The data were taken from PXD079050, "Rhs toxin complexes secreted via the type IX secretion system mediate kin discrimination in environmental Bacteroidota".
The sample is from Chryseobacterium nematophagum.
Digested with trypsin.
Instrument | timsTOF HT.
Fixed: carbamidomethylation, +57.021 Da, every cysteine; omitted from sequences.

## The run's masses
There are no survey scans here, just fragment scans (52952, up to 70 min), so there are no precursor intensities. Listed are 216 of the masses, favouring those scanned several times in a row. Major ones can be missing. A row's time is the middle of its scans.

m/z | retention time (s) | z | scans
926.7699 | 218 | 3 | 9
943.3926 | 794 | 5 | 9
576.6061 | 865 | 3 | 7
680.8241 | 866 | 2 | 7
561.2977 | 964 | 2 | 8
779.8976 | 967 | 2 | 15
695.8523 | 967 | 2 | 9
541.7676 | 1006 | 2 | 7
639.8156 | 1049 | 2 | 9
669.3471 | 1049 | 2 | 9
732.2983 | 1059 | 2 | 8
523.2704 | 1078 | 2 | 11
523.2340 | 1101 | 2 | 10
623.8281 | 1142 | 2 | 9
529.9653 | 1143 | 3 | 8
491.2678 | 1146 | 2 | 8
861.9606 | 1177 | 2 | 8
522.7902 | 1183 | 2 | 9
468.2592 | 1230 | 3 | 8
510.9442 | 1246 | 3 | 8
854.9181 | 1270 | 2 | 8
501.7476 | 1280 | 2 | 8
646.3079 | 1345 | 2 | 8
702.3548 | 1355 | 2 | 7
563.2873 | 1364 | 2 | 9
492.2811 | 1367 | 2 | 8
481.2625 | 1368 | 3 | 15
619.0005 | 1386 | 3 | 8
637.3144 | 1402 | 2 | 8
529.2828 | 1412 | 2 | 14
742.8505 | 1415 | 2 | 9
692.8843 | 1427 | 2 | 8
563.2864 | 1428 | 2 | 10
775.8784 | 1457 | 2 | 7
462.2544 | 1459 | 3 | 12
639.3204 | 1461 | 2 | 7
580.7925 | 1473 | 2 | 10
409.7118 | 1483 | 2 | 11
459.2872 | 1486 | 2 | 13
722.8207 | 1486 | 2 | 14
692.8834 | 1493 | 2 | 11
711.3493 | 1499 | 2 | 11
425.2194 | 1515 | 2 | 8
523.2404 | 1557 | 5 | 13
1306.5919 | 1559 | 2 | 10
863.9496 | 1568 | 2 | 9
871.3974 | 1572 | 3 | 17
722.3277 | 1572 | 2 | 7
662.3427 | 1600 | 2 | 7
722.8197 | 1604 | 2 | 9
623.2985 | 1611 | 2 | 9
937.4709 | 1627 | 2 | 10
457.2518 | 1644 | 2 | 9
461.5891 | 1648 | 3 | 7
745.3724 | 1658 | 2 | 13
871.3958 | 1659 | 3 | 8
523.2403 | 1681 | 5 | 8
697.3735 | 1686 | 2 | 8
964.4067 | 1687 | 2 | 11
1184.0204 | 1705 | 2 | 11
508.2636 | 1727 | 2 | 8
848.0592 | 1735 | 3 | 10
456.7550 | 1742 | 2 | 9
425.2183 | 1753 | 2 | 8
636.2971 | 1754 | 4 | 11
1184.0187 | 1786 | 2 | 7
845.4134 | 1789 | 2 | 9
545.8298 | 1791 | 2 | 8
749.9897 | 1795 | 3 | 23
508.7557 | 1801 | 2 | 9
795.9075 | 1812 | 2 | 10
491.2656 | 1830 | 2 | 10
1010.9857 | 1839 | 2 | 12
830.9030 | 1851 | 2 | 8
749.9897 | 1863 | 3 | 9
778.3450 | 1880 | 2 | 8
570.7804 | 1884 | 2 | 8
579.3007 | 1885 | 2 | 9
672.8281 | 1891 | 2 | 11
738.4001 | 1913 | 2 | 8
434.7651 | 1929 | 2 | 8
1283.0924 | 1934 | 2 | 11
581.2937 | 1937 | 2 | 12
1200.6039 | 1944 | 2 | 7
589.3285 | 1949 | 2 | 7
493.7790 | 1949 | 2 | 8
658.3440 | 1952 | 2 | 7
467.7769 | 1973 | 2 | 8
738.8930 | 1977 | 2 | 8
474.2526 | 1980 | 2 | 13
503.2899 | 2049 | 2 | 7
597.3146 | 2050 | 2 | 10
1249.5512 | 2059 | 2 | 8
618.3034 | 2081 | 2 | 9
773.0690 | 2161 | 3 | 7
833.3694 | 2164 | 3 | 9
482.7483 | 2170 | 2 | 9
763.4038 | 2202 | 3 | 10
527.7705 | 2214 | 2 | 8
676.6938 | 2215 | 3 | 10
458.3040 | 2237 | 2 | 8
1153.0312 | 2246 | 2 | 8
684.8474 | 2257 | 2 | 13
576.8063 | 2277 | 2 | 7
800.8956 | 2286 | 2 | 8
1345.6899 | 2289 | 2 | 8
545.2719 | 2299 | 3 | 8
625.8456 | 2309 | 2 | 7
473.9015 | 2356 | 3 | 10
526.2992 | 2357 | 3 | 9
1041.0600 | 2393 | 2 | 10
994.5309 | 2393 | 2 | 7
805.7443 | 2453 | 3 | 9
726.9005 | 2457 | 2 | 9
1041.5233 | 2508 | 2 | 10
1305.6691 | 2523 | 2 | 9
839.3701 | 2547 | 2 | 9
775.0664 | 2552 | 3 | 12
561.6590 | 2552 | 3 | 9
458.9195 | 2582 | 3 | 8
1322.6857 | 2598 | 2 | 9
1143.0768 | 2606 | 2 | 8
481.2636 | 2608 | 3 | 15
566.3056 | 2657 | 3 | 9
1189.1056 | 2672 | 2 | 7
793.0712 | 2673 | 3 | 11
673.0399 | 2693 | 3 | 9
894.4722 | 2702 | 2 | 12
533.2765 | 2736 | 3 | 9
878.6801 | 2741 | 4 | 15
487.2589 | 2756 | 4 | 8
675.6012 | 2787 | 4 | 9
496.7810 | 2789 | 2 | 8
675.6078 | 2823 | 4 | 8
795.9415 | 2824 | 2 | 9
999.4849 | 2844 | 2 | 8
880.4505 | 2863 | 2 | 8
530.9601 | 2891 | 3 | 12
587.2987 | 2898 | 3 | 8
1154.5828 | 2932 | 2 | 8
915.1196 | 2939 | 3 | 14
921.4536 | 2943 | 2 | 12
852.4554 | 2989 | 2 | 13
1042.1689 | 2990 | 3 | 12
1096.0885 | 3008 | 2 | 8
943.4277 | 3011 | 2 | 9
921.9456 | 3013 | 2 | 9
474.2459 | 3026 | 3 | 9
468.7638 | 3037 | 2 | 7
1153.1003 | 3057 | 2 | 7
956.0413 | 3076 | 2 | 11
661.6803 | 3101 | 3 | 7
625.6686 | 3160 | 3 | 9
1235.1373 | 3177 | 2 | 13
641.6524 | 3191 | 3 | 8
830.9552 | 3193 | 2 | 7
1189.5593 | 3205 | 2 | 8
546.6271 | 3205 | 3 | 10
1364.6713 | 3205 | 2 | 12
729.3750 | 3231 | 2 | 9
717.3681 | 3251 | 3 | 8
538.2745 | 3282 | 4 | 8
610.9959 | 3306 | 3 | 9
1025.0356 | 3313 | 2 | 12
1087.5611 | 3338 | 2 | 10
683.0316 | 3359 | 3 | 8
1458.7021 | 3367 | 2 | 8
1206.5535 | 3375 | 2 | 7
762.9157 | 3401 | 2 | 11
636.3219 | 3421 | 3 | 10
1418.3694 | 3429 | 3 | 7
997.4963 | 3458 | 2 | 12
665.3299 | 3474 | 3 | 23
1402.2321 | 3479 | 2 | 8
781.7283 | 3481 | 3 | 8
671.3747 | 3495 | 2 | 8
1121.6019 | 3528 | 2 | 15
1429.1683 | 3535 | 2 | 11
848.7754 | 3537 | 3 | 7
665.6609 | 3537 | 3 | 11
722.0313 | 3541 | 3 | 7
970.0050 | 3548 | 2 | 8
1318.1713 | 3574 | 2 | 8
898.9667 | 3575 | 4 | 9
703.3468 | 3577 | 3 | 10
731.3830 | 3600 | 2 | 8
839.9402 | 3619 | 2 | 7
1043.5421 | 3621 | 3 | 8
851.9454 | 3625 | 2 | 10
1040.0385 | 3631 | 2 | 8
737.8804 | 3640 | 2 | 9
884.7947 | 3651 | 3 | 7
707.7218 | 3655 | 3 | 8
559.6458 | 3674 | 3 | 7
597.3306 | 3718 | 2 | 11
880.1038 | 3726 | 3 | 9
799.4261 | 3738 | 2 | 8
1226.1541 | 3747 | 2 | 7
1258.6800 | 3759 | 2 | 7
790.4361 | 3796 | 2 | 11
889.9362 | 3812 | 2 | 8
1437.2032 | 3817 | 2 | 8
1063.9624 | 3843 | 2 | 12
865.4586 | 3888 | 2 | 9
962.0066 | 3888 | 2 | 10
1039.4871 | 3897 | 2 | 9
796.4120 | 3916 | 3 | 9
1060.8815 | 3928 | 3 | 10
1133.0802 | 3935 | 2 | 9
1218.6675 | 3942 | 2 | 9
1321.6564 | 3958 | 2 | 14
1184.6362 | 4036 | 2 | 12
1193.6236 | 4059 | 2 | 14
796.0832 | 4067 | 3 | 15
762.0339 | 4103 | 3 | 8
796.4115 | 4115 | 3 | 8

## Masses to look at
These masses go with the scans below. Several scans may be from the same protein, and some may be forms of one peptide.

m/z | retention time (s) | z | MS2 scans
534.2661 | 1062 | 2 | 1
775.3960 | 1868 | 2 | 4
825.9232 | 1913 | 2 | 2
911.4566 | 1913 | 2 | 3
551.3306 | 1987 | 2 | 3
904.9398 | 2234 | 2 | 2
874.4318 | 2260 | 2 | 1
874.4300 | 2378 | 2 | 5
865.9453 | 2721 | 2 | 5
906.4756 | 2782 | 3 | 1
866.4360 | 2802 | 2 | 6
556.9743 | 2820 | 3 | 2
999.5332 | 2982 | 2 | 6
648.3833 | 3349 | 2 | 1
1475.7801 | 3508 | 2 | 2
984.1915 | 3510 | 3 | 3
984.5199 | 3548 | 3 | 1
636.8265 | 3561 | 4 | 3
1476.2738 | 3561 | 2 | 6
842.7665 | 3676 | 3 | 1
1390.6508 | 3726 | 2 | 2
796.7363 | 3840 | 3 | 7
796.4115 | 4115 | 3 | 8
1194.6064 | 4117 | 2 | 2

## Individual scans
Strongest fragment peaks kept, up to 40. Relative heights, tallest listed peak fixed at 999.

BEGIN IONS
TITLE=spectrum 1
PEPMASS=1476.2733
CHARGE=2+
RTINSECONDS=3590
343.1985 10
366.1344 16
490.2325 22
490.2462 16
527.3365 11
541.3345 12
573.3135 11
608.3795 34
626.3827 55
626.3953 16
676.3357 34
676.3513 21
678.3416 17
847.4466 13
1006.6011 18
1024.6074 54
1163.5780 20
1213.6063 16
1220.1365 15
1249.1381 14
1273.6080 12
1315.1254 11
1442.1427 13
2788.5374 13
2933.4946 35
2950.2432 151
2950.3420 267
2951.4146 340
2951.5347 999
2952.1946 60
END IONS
Assigned peaks: 343.1985 b3, 490.2325 y4, 608.3795 b6-H2O, 626.3827 b6, 676.3357 y6, 1006.6011 b10-H2O, 1024.6074 b10, 1163.5780 y23^2+, 2951.5347 precursor
Peptide: LQTLAVPTSIPGVDPSDIVSN(deam)AVSVNSNR
Confidence: 45%
Alternative assignments: none of these (55%)

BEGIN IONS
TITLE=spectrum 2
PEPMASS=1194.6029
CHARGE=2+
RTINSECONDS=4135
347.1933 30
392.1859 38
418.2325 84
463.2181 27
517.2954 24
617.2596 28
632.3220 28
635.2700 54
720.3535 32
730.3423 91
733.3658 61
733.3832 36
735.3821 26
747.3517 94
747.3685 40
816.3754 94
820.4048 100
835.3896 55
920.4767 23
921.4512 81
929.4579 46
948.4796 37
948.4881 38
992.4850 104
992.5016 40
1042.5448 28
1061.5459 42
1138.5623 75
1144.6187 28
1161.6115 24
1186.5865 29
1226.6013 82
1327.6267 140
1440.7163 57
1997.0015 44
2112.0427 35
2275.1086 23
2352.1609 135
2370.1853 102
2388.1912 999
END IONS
Assigned peaks: 347.1933 y3, 392.1859 b3, 418.2325 y4, 463.2181 b4, 517.2954 y5, 617.2596 b6-H2O, 632.3220 y6, 635.2700 b6, 730.3423 b7-H2O, 733.3658 y7, 820.4048 y8, 835.3896 b8, 920.4767 a9, 921.4512 y9, 948.4796 b9, 992.4850 y10, 1061.5459 b10, 1226.6013 y12, 1327.6267 y13, 1440.7163 y14, 1997.0015 y20, 2112.0427 y21, 2275.1086 y22, 2388.1912 precursor
Peptide: IYDAN(deam)GLSLLTSFATSTDVAEAK
Confidence: 90%

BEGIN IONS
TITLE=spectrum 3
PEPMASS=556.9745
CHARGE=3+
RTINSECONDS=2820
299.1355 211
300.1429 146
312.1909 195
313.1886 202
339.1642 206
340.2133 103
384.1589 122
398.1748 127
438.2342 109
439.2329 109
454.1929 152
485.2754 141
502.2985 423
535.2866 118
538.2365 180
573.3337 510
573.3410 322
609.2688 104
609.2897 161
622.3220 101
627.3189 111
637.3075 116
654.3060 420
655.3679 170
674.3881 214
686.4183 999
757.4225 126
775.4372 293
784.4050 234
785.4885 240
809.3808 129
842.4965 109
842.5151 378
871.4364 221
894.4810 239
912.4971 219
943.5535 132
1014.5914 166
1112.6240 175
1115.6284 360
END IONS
Assigned peaks: 299.1355 a2, 313.1886 internal LAQ, 398.1748 b3, 485.2754 y4-NH3, 502.2985 y4, 573.3337 y5, 686.4183 y6, 785.4885 y7, 809.3808 b8-H2O, 842.5151 y8, 943.5535 y9, 1014.5914 y10
Peptide: YYAVTGATGVLAQLNK
Confidence: 99%

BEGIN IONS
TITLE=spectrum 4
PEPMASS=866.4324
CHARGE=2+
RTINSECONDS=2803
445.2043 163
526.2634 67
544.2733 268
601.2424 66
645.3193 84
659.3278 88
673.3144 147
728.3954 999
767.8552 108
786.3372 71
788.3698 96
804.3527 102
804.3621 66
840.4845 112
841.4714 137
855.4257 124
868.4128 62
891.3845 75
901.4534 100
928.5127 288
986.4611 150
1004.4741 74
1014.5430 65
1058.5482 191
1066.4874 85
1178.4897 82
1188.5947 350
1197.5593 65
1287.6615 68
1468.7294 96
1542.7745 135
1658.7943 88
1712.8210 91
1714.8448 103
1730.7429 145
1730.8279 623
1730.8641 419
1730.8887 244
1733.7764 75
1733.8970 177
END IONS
Assigned peaks: 445.2043 b4, 526.2634 b5-H2O, 544.2733 b5, 645.3193 a6, 673.3144 b6, 728.3954 y6, 786.3372 b7-H2O, 804.3527 b7, 841.4714 y7, 891.3845 b8, 928.5127 y8, 986.4611 b9-H2O, 1004.4741 b9, 1188.5947 y10, 1287.6615 y11
Peptide: TSQQVEMSIPIN(deam)DLR
Confidence: 80%
Alternative assignments: none of these (20%)

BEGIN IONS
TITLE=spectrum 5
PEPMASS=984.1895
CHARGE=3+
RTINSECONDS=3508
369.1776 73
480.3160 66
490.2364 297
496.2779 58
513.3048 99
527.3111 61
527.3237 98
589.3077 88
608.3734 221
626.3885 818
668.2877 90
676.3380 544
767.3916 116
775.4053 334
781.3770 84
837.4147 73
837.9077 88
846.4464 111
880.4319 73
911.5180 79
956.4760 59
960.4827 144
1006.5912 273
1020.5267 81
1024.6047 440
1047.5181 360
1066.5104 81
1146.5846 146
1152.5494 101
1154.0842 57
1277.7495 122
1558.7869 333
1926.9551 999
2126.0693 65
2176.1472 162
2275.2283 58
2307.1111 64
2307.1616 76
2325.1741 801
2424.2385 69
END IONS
Assigned peaks: 369.1776 internal PGVD, 490.2364 y4, 496.2779 internal PTSIP, 527.3237 b5, 589.3077 y5, 608.3734 b6-H2O, 626.3885 b6, 676.3380 y6, 775.4053 y7, 837.4147 y16^2+, 846.4464 y8, 911.5180 b9, 960.4827 y9, 1006.5912 b10-H2O, 1020.5267 y20^2+, 1024.6047 b10, 1047.5181 y10, 1146.5846 y11, 1154.0842 y23-H2O^2+, 1277.7495 b13, 1558.7869 y15, 1926.9551 y19, 2176.1472 b22, 2275.2283 b23, 2307.1616 y23-H2O, 2325.1741 y23, 2424.2385 y24
Peptide: LQTLAVPTSIPGVDPSDIVSNAVSVNSNR
Confidence: 99%

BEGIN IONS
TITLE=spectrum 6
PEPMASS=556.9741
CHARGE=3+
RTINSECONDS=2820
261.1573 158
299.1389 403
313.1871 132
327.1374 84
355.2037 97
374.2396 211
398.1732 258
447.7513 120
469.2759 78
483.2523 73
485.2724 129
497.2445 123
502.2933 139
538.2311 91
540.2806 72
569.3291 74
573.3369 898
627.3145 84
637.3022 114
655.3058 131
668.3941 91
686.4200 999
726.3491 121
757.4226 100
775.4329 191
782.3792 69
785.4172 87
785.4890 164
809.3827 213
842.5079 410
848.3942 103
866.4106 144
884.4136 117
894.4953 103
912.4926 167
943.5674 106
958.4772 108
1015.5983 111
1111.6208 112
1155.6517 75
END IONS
Same precursor as scan 3 and at about the same time. Recurring here: that scan's b3, y4, y5, y6, y7, y8 and y9.
Assigned peaks: 261.1573 y2, 299.1389 a2, 313.1871 internal LAQ, 327.1374 b2, 374.2396 y3, 398.1732 b3, 485.2724 y4-NH3, 497.2445 b4, 502.2933 y4, 573.3369 y5, 627.3145 a6, 637.3022 b6-H2O, 655.3058 b6, 686.4200 y6, 726.3491 b7, 785.4890 y7, 809.3827 b8-H2O, 842.5079 y8, 866.4106 b9-H2O, 884.4136 b9, 943.5674 y9, 1155.6517 y12-NH3
Peptide: YYAVTGATGVLAQLNK
Confidence: 99%

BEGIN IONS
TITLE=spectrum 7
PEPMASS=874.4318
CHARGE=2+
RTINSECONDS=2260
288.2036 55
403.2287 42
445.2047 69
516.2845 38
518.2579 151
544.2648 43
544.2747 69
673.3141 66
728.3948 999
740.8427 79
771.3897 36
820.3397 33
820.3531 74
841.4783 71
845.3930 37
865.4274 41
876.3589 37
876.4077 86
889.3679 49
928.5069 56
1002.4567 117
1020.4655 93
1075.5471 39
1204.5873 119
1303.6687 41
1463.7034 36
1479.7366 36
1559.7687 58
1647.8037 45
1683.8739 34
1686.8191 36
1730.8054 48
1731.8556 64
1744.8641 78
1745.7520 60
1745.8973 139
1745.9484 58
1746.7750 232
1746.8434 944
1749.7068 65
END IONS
Assigned peaks: 288.2036 y2, 403.2287 y3, 445.2047 b4, 518.2579 y4, 544.2747 b5, 673.3141 b6, 728.3948 y6, 771.3897 y13-H2O^2+, 820.3531 b7, 841.4783 y7, 865.4274 precursor-H2O^2+, 889.3679 b8-H2O, 928.5069 y8, 1002.4567 b9-H2O, 1020.4655 b9, 1075.5471 y9, 1204.5873 y10, 1303.6687 y11, 1559.7687 y13
Peptide: TSQQVEM(ox)SIPIN(deam)DLR
Confidence: 99%

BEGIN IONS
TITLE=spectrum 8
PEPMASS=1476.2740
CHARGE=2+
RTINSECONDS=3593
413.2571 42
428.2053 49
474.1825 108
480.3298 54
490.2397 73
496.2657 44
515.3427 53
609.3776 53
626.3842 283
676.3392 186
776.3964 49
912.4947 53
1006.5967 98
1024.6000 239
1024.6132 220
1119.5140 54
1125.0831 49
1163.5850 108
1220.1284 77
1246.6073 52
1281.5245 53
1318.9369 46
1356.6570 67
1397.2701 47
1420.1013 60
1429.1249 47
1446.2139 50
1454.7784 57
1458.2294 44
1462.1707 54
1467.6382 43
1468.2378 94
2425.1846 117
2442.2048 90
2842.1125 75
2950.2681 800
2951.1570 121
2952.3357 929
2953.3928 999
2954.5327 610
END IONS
Assigned peaks: 490.2397 y4, 626.3842 b6, 676.3392 y6, 1006.5967 b10-H2O, 1024.6000 b10, 1163.5850 y23^2+, 2425.1846 y24
Peptide: LQTLAVPTSIPGVDPSDIVSN(deam)AVSVNSNR
Confidence: 40%
Alternative assignments: none of these (60%)

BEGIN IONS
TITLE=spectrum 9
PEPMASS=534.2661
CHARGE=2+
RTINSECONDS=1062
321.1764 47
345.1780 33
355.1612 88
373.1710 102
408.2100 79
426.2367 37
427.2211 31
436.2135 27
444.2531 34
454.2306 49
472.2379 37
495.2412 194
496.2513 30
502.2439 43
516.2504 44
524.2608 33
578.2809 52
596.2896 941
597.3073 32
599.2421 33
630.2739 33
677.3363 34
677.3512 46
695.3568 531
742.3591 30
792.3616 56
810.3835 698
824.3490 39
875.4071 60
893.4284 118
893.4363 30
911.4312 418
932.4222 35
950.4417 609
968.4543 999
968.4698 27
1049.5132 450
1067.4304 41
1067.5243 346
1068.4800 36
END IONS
Assigned peaks: 321.1764 y3, 345.1780 a4, 355.1612 b4-H2O, 373.1710 b4, 408.2100 y4, 454.2306 b5-H2O, 472.2379 b5, 495.2412 y5, 578.2809 y6-H2O, 596.2896 y6, 677.3512 y7-H2O, 695.3568 y7, 810.3835 y8, 893.4284 y9-H2O, 911.4312 y9, 950.4417 y10-H2O, 968.4543 y10, 1067.5243 precursor
Peptide: VGTDVTSSSSK
Confidence: 99%

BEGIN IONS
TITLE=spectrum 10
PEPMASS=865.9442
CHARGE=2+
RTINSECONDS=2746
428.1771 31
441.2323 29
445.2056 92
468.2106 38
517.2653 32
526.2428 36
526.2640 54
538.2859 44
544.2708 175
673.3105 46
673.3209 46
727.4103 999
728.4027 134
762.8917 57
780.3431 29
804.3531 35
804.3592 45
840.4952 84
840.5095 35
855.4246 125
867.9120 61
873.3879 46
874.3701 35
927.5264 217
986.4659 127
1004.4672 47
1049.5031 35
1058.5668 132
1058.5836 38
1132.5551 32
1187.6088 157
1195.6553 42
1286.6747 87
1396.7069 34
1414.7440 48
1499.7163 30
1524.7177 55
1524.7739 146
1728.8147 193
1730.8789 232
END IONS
Relative to scan 7, this peptide measures about 16.98 Da lighter. Recurring here: scan 7's b4, b5 and b6. Shifted by that mass: that scan's y9 to 1058.5668, y10 to 1187.6088, y11 to 1286.6747.
Assigned peaks: 428.1771 b4-NH3, 445.2056 b4, 517.2653 y4, 526.2640 b5-H2O, 544.2708 b5, 673.3105 b6, 727.4103 y6, 762.8917 y13-H2O^2+, 804.3531 b7, 840.4952 y7, 873.3879 b8-H2O, 874.3701 b8-NH3, 927.5264 y8, 986.4659 b9-H2O, 1004.4672 b9, 1058.5668 y9, 1187.6088 y10, 1286.6747 y11, 1396.7069 y12-H2O, 1414.7440 y12, 1524.7739 y13-H2O, 1730.8789 precursor
Peptide: TSQQVEMSIPINDLR
Confidence: 99%

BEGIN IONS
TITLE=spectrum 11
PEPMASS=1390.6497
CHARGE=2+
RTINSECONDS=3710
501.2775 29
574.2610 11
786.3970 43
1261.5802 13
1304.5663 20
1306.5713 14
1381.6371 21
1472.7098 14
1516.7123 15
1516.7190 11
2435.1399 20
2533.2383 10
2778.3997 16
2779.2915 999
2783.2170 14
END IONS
Assigned peaks: nothing assigned
Peptide: no reliable match

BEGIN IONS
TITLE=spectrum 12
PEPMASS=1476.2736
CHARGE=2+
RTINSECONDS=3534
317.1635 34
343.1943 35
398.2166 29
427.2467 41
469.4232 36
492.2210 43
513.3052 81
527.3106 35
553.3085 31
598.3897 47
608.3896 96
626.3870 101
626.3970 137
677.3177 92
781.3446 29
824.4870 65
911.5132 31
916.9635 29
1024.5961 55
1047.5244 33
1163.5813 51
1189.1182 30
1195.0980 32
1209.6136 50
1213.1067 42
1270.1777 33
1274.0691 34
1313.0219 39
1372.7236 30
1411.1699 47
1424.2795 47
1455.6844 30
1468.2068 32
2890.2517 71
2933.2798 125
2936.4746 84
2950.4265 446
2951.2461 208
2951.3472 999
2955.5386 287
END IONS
Assigned peaks: 343.1943 b3, 527.3106 b5, 598.3897 a6, 626.3870 b6, 677.3177 y6, 824.4870 b8, 911.5132 b9, 1024.5961 b10, 1163.5813 y23^2+, 1213.1067 y24^2+
Peptide: LQTLAVPTSIPGVDPSDIVSNAVSVN(deam)SNR
Confidence: 40%
Alternative assignments: LQTLAVPTSIPGVDPSDIVSNAVSVNSN(deam)R (35%); LQTLAVPTSIPGVDPSDIVSNAVSVNSNR(cit) (5%); none of these (20%)
Too few site-determining ions to place the modification firmly.

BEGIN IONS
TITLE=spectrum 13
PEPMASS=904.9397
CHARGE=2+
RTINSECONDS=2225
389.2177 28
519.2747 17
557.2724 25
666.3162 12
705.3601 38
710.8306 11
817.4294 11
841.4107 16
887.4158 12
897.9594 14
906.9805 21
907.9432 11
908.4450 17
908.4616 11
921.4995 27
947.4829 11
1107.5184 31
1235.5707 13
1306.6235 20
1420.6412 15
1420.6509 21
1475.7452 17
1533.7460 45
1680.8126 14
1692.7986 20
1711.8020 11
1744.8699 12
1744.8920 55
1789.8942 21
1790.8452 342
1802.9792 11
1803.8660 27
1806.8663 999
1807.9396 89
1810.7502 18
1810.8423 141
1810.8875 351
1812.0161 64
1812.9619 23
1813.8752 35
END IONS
Assigned peaks: 389.2177 b3, 519.2747 y4, 557.2724 b5-NH3, 705.3601 y5, 710.8306 y11^2+, 947.4829 y7, 1107.5184 y8, 1235.5707 y9, 1306.6235 y10, 1420.6509 y11, 1533.7460 y12, 1680.8126 y13
Peptide: QFINAQCEIWDEKK
Confidence: 90%

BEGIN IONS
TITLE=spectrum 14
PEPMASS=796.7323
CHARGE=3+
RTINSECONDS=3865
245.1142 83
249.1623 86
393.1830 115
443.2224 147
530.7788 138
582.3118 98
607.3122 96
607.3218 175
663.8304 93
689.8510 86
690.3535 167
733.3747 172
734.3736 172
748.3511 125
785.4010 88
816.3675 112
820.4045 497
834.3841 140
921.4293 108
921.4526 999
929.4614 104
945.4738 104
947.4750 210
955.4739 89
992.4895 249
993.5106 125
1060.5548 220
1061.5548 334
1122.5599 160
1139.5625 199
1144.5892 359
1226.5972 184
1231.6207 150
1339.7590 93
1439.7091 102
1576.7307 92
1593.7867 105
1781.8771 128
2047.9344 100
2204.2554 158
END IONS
The same neutral mass as scan 2, in a different charge state, but 5 min earlier. Shared peaks include that scan's b10, y7, y8, y9, y10 and y12.
Assigned peaks: 249.1623 a2, 733.3747 y7, 748.3511 b7, 820.4045 y8, 921.4526 y9, 992.4895 y10, 1061.5548 b10, 1139.5625 y11, 1144.5892 b11-H2O, 1226.5972 y12, 1231.6207 b12-H2O
Peptide: IYDAN(deam)GLSLLTSFATSTDVAEAK
Confidence: 75%
Alternative assignments: none of these (25%)

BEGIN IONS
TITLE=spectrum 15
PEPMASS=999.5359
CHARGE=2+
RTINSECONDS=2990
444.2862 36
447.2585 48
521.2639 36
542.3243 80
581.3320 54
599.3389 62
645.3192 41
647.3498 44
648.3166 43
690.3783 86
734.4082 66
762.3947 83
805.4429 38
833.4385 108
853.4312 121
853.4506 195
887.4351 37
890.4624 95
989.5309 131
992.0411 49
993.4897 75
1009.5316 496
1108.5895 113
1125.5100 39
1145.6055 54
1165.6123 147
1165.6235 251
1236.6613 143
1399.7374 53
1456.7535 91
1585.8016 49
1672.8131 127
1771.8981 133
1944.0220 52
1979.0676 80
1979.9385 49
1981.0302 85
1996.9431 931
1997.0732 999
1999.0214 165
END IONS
Assigned peaks: 542.3243 b5, 581.3320 b6-H2O, 599.3389 b6, 690.3783 y7, 734.4082 a7, 762.3947 b7, 805.4429 a8, 833.4385 b8, 853.4506 y8, 890.4624 b9, 989.5309 b10, 1009.5316 y10, 1108.5895 y11, 1145.6055 b12, 1165.6235 y12, 1236.6613 y13, 1399.7374 y14, 1456.7535 y15, 1585.8016 y16, 1672.8131 y17, 1771.8981 y18
Peptide: LLVSEGYAGVGVYNLSTGAK
Confidence: 99%

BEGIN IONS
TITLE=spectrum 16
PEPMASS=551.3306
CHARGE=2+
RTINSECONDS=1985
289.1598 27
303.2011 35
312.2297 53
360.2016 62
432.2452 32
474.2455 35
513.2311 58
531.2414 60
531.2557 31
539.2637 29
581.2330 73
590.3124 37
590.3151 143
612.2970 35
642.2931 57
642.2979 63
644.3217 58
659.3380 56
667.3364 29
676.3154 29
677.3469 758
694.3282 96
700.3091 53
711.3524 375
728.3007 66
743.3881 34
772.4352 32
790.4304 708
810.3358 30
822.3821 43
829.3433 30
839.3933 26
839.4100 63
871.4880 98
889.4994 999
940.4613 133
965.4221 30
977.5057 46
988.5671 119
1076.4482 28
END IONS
Assigned peaks: 303.2011 y3, 312.2297 b3, 432.2452 y4, 590.3151 y6, 659.3380 y7-H2O, 677.3469 y7, 790.4304 y8, 871.4880 y9-H2O, 889.4994 y9, 988.5671 y10
Peptide: IVVLSGTEGVK
Confidence: 99%

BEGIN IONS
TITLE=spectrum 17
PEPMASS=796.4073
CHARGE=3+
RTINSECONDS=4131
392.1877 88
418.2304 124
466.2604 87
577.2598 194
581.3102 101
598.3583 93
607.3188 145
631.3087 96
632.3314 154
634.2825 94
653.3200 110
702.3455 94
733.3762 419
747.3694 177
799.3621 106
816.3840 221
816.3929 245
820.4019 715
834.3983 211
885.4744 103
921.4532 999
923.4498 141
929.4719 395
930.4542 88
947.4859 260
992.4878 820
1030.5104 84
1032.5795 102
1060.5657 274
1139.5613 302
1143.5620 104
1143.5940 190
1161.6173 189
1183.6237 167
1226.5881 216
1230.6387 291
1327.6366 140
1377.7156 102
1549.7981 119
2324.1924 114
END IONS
Against scan 2, the neutral mass is about 0.99 Da lighter. Recurring here: that scan's y4, y6, y7, y8, y9, y10, y12 and y13. Shifted by that mass: that scan's b6 to 634.2825, b8 to 834.3983, b9 to 947.4859, b10 to 1060.5657.
Assigned peaks: 392.1877 b3, 418.2304 y4, 577.2598 b5, 632.3314 y6, 634.2825 b6, 733.3762 y7, 747.3694 b7, 816.3929 b8-H2O, 820.4019 y8, 834.3983 b8, 921.4532 y9, 929.4719 b9-H2O, 930.4542 b9-NH3, 947.4859 b9, 992.4878 y10, 1032.5795 a10, 1060.5657 b10, 1139.5613 y11, 1143.5940 b11-H2O, 1161.6173 b11, 1226.5881 y12, 1230.6387 b12-H2O, 1327.6366 y13, 1377.7156 b13-H2O, 1549.7981 b15-H2O
Peptide: IYDANGLSLLTSFATSTDVAEAK
Confidence: 99%

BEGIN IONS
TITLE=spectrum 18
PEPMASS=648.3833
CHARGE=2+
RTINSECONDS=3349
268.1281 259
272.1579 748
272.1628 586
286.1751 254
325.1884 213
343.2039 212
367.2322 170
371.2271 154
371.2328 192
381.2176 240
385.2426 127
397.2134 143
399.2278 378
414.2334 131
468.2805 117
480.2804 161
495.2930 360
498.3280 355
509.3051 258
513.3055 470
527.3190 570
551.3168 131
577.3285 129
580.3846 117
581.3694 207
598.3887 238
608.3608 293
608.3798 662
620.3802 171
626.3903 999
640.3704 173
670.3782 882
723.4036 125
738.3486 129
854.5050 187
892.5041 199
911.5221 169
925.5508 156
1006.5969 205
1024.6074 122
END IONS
Against scan 5, the neutral mass is about 1654.79 Da lighter. Recurring here: scan 5's b5, b6, b9 and b10. Shifted by that mass: that scan's y19 to 272.1628 (y3 here), y23 to 670.3782 (y7 here).
Assigned peaks: 272.1628 y3, 286.1751 internal TLA, 325.1884 b3-H2O, 343.2039 b3, 367.2322 y4-H2O, 385.2426 y4, 399.2278 internal PTSI, 414.2334 internal QTLA, 509.3051 b5-H2O, 527.3190 b5, 608.3798 b6-H2O, 626.3903 b6, 670.3782 y7, 911.5221 b9, 1006.5969 b10-H2O, 1024.6074 b10
Peptide: LQTLAVPTSIPGV
Confidence: 90%

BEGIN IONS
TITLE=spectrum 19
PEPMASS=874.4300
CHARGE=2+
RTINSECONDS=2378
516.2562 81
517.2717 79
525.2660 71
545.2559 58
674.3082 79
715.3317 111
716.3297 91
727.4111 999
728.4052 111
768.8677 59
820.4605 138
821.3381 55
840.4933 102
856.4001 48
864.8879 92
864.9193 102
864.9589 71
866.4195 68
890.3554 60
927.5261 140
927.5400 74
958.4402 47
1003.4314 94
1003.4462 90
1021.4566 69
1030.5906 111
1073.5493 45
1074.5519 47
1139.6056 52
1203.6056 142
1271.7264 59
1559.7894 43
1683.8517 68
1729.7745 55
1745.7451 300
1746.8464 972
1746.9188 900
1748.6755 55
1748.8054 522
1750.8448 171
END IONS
Relative to scan 10, the neutral mass is about 16.97 Da heavier. The peaks in common include that scan's y4, y6, y7 and y8. Shifted by that mass: scan 10's b7 to 821.3381, b9 to 1021.4566.
Assigned peaks: 517.2717 y4, 545.2559 b5, 674.3082 b6, 727.4111 y6, 821.3381 b7, 840.4933 y7, 890.3554 b8-H2O, 927.5261 y8, 1003.4462 b9-H2O, 1021.4566 b9, 1074.5519 y9, 1139.6056 y10-CH4SO, 1203.6056 y10, 1559.7894 y13
Peptide: TSQ(deam)QVEM(ox)SIPINDLR
Confidence: 55%
Alternative assignments: TSQQ(deam)VEM(ox)SIPINDLR (45%)
Too few site-determining ions to place the modification firmly.

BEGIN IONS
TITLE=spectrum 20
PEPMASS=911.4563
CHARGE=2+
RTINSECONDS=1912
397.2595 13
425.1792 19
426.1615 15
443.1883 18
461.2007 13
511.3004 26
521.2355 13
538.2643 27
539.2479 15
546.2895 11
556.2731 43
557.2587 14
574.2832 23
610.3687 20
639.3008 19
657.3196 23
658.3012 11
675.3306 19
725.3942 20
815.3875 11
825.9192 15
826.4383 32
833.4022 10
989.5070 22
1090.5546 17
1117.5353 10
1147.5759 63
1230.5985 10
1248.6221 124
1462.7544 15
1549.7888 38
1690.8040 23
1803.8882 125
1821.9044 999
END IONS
Assigned peaks: 397.2595 y3, 443.1883 b5-H2O, 461.2007 b5, 511.3004 y4, 546.2895 a6, 556.2731 b6-H2O, 557.2587 b6-NH3, 574.2832 b6, 610.3687 y5, 657.3196 b7-H2O, 658.3012 b7-NH3, 675.3306 b7, 725.3942 y6, 815.3875 b9-H2O, 825.9192 y15^2+, 826.4383 y7, 833.4022 b9, 989.5070 y8, 1090.5546 y9, 1147.5759 y10, 1248.6221 y11, 1462.7544 y13, 1549.7888 y14, 1690.8040 b16, 1821.9044 precursor
Peptide: NGTSTITGTYTDVNHKL
Confidence: 99%

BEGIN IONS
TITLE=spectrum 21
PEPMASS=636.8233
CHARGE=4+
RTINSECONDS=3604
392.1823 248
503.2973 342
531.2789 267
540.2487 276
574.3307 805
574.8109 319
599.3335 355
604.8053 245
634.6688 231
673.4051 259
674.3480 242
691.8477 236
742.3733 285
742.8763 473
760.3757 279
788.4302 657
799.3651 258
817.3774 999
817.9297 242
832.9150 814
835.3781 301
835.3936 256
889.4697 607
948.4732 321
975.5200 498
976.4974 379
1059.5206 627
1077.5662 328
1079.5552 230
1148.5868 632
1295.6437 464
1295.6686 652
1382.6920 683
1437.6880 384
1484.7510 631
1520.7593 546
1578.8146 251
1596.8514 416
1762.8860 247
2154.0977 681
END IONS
Compared with scan 2, the neutral mass is about 156.07 Da heavier. Shared peaks include scan 2's b3, b8 and b9. Shifted by that mass: scan 2's y8 to 976.4974 (y9 here), y12 to 1382.6920 (y13 here).
Assigned peaks: 392.1823 b3, 503.2973 y4, 574.3307 y5, 673.4051 y6, 691.8477 y13^2+, 742.3733 y14^2+, 742.8763 y14^2+ isotope, 788.4302 y7, 817.3774 b8-H2O, 835.3781 b8, 889.4697 y8, 948.4732 b9, 975.5200 y19-NH3^2+, 976.4974 y9, 1077.5662 y10, 1148.5868 y11, 1295.6686 y12, 1382.6920 y13, 1578.8146 y15-H2O, 1596.8514 y15
Peptide: IYDAN(deam)GLSLLTSFATSTDVAEAKR
Confidence: 90%

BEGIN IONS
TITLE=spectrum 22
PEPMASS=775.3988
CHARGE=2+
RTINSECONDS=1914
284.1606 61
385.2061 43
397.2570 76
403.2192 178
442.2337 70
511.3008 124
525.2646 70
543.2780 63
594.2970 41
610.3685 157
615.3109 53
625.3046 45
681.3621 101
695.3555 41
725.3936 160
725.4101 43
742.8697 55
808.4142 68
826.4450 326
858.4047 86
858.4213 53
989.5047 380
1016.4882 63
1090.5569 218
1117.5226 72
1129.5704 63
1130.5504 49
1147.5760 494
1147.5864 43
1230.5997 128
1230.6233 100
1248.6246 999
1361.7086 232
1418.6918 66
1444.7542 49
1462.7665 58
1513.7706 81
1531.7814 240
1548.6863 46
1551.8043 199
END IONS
Compared with scan 20, this peptide measures about 272.12 Da lighter. Shared peaks include scan 20's y5, y6, y7, y8, y9, y10, y11 and y13. Shifted by that mass: that scan's b7 to 403.2192 (b4 here), b16 to 1418.6918 (b13 here).
Assigned peaks: 284.1606 b3-H2O, 385.2061 b4-H2O, 397.2570 y3, 403.2192 b4, 442.2337 b5-H2O, 511.3008 y4, 543.2780 b6-H2O, 610.3685 y5, 681.3621 y12^2+, 725.3936 y6, 826.4450 y7, 989.5047 y8, 1090.5569 y9, 1129.5704 y10-H2O, 1130.5504 y10-NH3, 1147.5760 y10, 1248.6246 y11, 1361.7086 y12, 1418.6918 b13, 1444.7542 y13-H2O, 1462.7665 y13
Peptide: STITGTYTDVNHKL
Confidence: 99%

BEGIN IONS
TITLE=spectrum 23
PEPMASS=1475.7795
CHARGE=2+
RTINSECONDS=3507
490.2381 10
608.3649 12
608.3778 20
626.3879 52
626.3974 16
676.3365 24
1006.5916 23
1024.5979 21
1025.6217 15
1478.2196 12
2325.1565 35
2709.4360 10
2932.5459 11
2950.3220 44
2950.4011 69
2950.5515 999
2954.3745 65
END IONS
Same neutral mass as scan 5, in a different charge state and at about the same time. Shared peaks include scan 5's b6, b10, y4, y6 and y23.
Assigned peaks: 490.2381 y4, 608.3778 b6-H2O, 626.3879 b6, 676.3365 y6, 1006.5916 b10-H2O, 1024.5979 b10, 2325.1565 y23, 2709.4360 y27, 2950.5515 precursor
Peptide: LQTLAVPTSIPGVDPSDIVSNAVSVNSNR
Confidence: 60%
Alternative assignments: none of these (40%)

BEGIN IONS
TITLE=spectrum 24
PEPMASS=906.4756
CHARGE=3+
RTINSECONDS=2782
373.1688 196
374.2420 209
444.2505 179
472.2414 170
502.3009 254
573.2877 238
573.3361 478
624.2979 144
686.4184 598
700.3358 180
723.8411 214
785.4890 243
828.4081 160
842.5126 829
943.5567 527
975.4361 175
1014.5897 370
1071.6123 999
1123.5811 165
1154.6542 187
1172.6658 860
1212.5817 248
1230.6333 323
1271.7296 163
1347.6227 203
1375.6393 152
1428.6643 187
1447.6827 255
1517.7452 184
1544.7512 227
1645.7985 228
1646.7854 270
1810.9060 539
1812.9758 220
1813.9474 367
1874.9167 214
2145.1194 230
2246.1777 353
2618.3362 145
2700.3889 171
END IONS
Compared with scan 3, this peptide measures about 1048.50 Da heavier. Recurring here: that scan's y4, y5, y6, y7, y8, y9 and y10.
Assigned peaks: 373.1688 b4, 374.2420 y3, 472.2414 b5, 502.3009 y4, 573.2877 b6, 573.3361 y5, 686.4184 y6, 723.8411 b14^2+, 785.4890 y7, 842.5126 y8, 943.5567 y9, 1014.5897 y10, 1071.6123 y11, 1123.5811 y22^2+, 1154.6542 y12-H2O, 1172.6658 y12, 1212.5817 b12, 1230.6333 y24^2+, 1271.7296 y13, 1375.6393 b13, 1428.6643 b14-H2O, 1646.7854 b16, 2145.1194 y21, 2246.1777 y22, 2618.3362 y26
Peptide: VGTDVTSSSSKYYAVTGATGVLAQLNK
Confidence: 99%

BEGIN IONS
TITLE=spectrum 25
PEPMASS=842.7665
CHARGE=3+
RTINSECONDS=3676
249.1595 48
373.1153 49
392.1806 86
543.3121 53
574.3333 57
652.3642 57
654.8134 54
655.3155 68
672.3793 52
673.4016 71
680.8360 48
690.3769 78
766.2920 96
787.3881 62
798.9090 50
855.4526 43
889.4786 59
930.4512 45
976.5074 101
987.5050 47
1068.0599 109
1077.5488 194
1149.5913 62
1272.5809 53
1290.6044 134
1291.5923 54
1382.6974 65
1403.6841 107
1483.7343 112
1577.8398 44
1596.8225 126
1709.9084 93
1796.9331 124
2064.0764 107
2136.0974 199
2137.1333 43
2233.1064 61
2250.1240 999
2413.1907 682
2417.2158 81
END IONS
Compared with scan 21, the neutral mass is about 17.99 Da lighter. The peaks in common include scan 21's b3, y5, y6, y8, y9, y10, y13 and y15.
Assigned peaks: 249.1595 a2, 392.1806 b3, 574.3333 y5, 673.4016 y6, 798.9090 y15^2+, 855.4526 y16^2+, 889.4786 y8, 930.4512 b9, 976.5074 y9, 1068.0599 y21^2+, 1077.5488 y10, 1382.6974 y13, 1483.7343 y14, 1596.8225 y15, 1709.9084 y16, 1796.9331 y17, 2064.0764 y20, 2233.1064 y22-NH3, 2250.1240 y22, 2413.1907 y23
Peptide: IYDAN(-nh3)GLSLLTSFATSTDVAEAKR
Confidence: 70%
Alternative assignments: none of these (30%)

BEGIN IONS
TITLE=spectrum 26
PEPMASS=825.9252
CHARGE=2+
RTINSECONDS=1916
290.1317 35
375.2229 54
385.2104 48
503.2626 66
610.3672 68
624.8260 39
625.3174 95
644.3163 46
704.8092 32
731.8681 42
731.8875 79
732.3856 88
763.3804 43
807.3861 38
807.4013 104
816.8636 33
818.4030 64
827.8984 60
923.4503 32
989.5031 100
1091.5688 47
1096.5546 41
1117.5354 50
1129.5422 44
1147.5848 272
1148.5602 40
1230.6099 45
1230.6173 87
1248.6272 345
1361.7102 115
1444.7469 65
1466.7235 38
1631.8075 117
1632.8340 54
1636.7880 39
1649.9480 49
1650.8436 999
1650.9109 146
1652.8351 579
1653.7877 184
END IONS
Compared with scan 22, the neutral mass is about 101.05 Da heavier. The peaks in common include that scan's y5, y8, y10, y11 and y12. Shifted by that mass, divided by the ion's charge: that scan's y12^2+ to 731.8875 (y13^2+ here).
Assigned peaks: 290.1317 b3, 385.2104 b4-H2O, 610.3672 y5, 624.8260 y11^2+, 644.3163 b7-H2O, 731.8875 y13^2+, 732.3856 y13^2+ isotope, 807.3861 b8-H2O, 989.5031 y8, 1129.5422 y10-H2O, 1147.5848 y10, 1230.6099 y11-H2O, 1248.6272 y11, 1361.7102 y12, 1444.7469 y13-H2O, 1650.8436 precursor
Peptide: TSTITGTYTDVNHKL
Confidence: 90%

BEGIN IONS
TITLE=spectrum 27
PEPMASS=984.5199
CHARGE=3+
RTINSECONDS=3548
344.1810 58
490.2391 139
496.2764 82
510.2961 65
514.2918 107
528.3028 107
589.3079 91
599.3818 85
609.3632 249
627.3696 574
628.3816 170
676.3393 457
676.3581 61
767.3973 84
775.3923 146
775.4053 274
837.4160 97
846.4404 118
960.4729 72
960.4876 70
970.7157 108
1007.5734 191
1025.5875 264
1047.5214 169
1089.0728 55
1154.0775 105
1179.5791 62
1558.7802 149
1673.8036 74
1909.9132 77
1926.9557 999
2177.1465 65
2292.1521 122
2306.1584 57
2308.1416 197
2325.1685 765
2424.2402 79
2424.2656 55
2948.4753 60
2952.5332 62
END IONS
Against scan 5, the neutral mass is about 0.99 Da heavier. The peaks in common include scan 5's y8, y9, y10, y15, y16^2+, y19, y23 and y24. Shifted by that mass: that scan's b5 to 528.3028, b6 to 627.3696, b10 to 1025.5875, b22 to 2177.1465.
Assigned peaks: 344.1810 b3, 490.2391 y4, 496.2764 internal PTSIP, 510.2961 b5-H2O, 528.3028 b5, 589.3079 y5, 609.3632 b6-H2O, 627.3696 b6, 676.3393 y6, 775.4053 y7, 837.4160 y16^2+, 846.4404 y8, 960.4876 y9, 1007.5734 b10-H2O, 1025.5875 b10, 1047.5214 y10, 1154.0775 y23-H2O^2+, 1558.7802 y15, 1673.8036 y16, 1909.9132 y19-NH3, 1926.9557 y19, 2177.1465 b22, 2308.1416 y23-NH3, 2325.1685 y23, 2424.2402 y24
Peptide: LQ(deam)TLAVPTSIPGVDPSDIVSNAVSVNSNR
Confidence: 85%
Alternative assignments: none of these (15%)

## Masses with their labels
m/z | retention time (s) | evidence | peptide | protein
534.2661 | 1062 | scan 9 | VGTDVTSSSSK | LVIVD repeat-containing protein (A0A3M7LEA9)
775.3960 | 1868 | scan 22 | STITGTYTDVNHKL | LVIVD repeat-containing protein (A0A3M7LEA9)
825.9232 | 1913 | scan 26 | TSTITGTYTDVNHKL | LVIVD repeat-containing protein (A0A3M7LEA9)
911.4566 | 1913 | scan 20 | NGTSTITGTYTDVNHKL | LVIVD repeat-containing protein (A0A3M7LEA9)
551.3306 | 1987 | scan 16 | IVVLSGTEGVK | LVIVD repeat-containing protein (A0A3M7LEA9)
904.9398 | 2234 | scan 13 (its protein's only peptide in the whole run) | QFINAQCEIWDEKK | PaaI family thioesterase (A0A3M7LH84) (rests on one peptide)
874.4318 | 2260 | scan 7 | TSQQVEM(ox)SIPIN(deam)DLR | LVIVD repeat-containing protein (A0A3M7LEA9)
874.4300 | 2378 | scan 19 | TSQ(deam)QVEM(ox)SIPINDLR (site uncertain) | LVIVD repeat-containing protein (A0A3M7LEA9)
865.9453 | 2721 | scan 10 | TSQQVEMSIPINDLR | LVIVD repeat-containing protein (A0A3M7LEA9)
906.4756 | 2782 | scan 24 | VGTDVTSSSSKYYAVTGATGVLAQLNK | LVIVD repeat-containing protein (A0A3M7LEA9)
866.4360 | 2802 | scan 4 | TSQQVEMSIPIN(deam)DLR (uncertain) | LVIVD repeat-containing protein (A0A3M7LEA9), if the peptide is right
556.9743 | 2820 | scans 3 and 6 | YYAVTGATGVLAQLNK | LVIVD repeat-containing protein (A0A3M7LEA9)
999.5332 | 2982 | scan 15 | LLVSEGYAGVGVYNLSTGAK | LVIVD repeat-containing protein (A0A3M7LEA9)
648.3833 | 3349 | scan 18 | LQTLAVPTSIPGV | LVIVD repeat-containing protein (A0A3M7LEA9)
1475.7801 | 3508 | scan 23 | LQTLAVPTSIPGVDPSDIVSNAVSVNSNR (uncertain) | LVIVD repeat-containing protein (A0A3M7LEA9), if the peptide is right
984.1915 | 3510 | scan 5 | LQTLAVPTSIPGVDPSDIVSNAVSVNSNR | LVIVD repeat-containing protein (A0A3M7LEA9)
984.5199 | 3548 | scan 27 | LQ(deam)TLAVPTSIPGVDPSDIVSNAVSVNSNR | LVIVD repeat-containing protein (A0A3M7LEA9)
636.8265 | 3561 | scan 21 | IYDAN(deam)GLSLLTSFATSTDVAEAKR | LVIVD repeat-containing protein (A0A3M7LEA9)
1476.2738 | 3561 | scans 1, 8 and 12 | LQTLAVPTSIPGVDPSDIVSN(deam)AVSVNSNR (only a guess) | LVIVD repeat-containing protein (A0A3M7LEA9), if the peptide is right
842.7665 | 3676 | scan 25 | IYDAN(-nh3)GLSLLTSFATSTDVAEAKR (uncertain) | LVIVD repeat-containing protein (A0A3M7LEA9), if the peptide is right
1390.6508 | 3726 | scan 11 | unassigned | -
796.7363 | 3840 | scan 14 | IYDAN(deam)GLSLLTSFATSTDVAEAK (uncertain) | LVIVD repeat-containing protein (A0A3M7LEA9), if the peptide is right
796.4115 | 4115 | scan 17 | IYDANGLSLLTSFATSTDVAEAK | LVIVD repeat-containing protein (A0A3M7LEA9)
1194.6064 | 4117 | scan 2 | IYDAN(deam)GLSLLTSFATSTDVAEAK | LVIVD repeat-containing protein (A0A3M7LEA9)

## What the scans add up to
- Scans 2, 3, 5, 6, 7, 9, 10, 12, 15, 16, 17, 18, 19, 20, 21, 22, 24, 26 and 27: 13 peptides of LVIVD repeat-containing protein (D1632_05215, A0A3M7LEA9). These scans cover residues 193-234, 243-277, 286-334 and 541-557 of its 557 residues. Scans 1, 4, 8, 14, 23 and 25 may belong here too.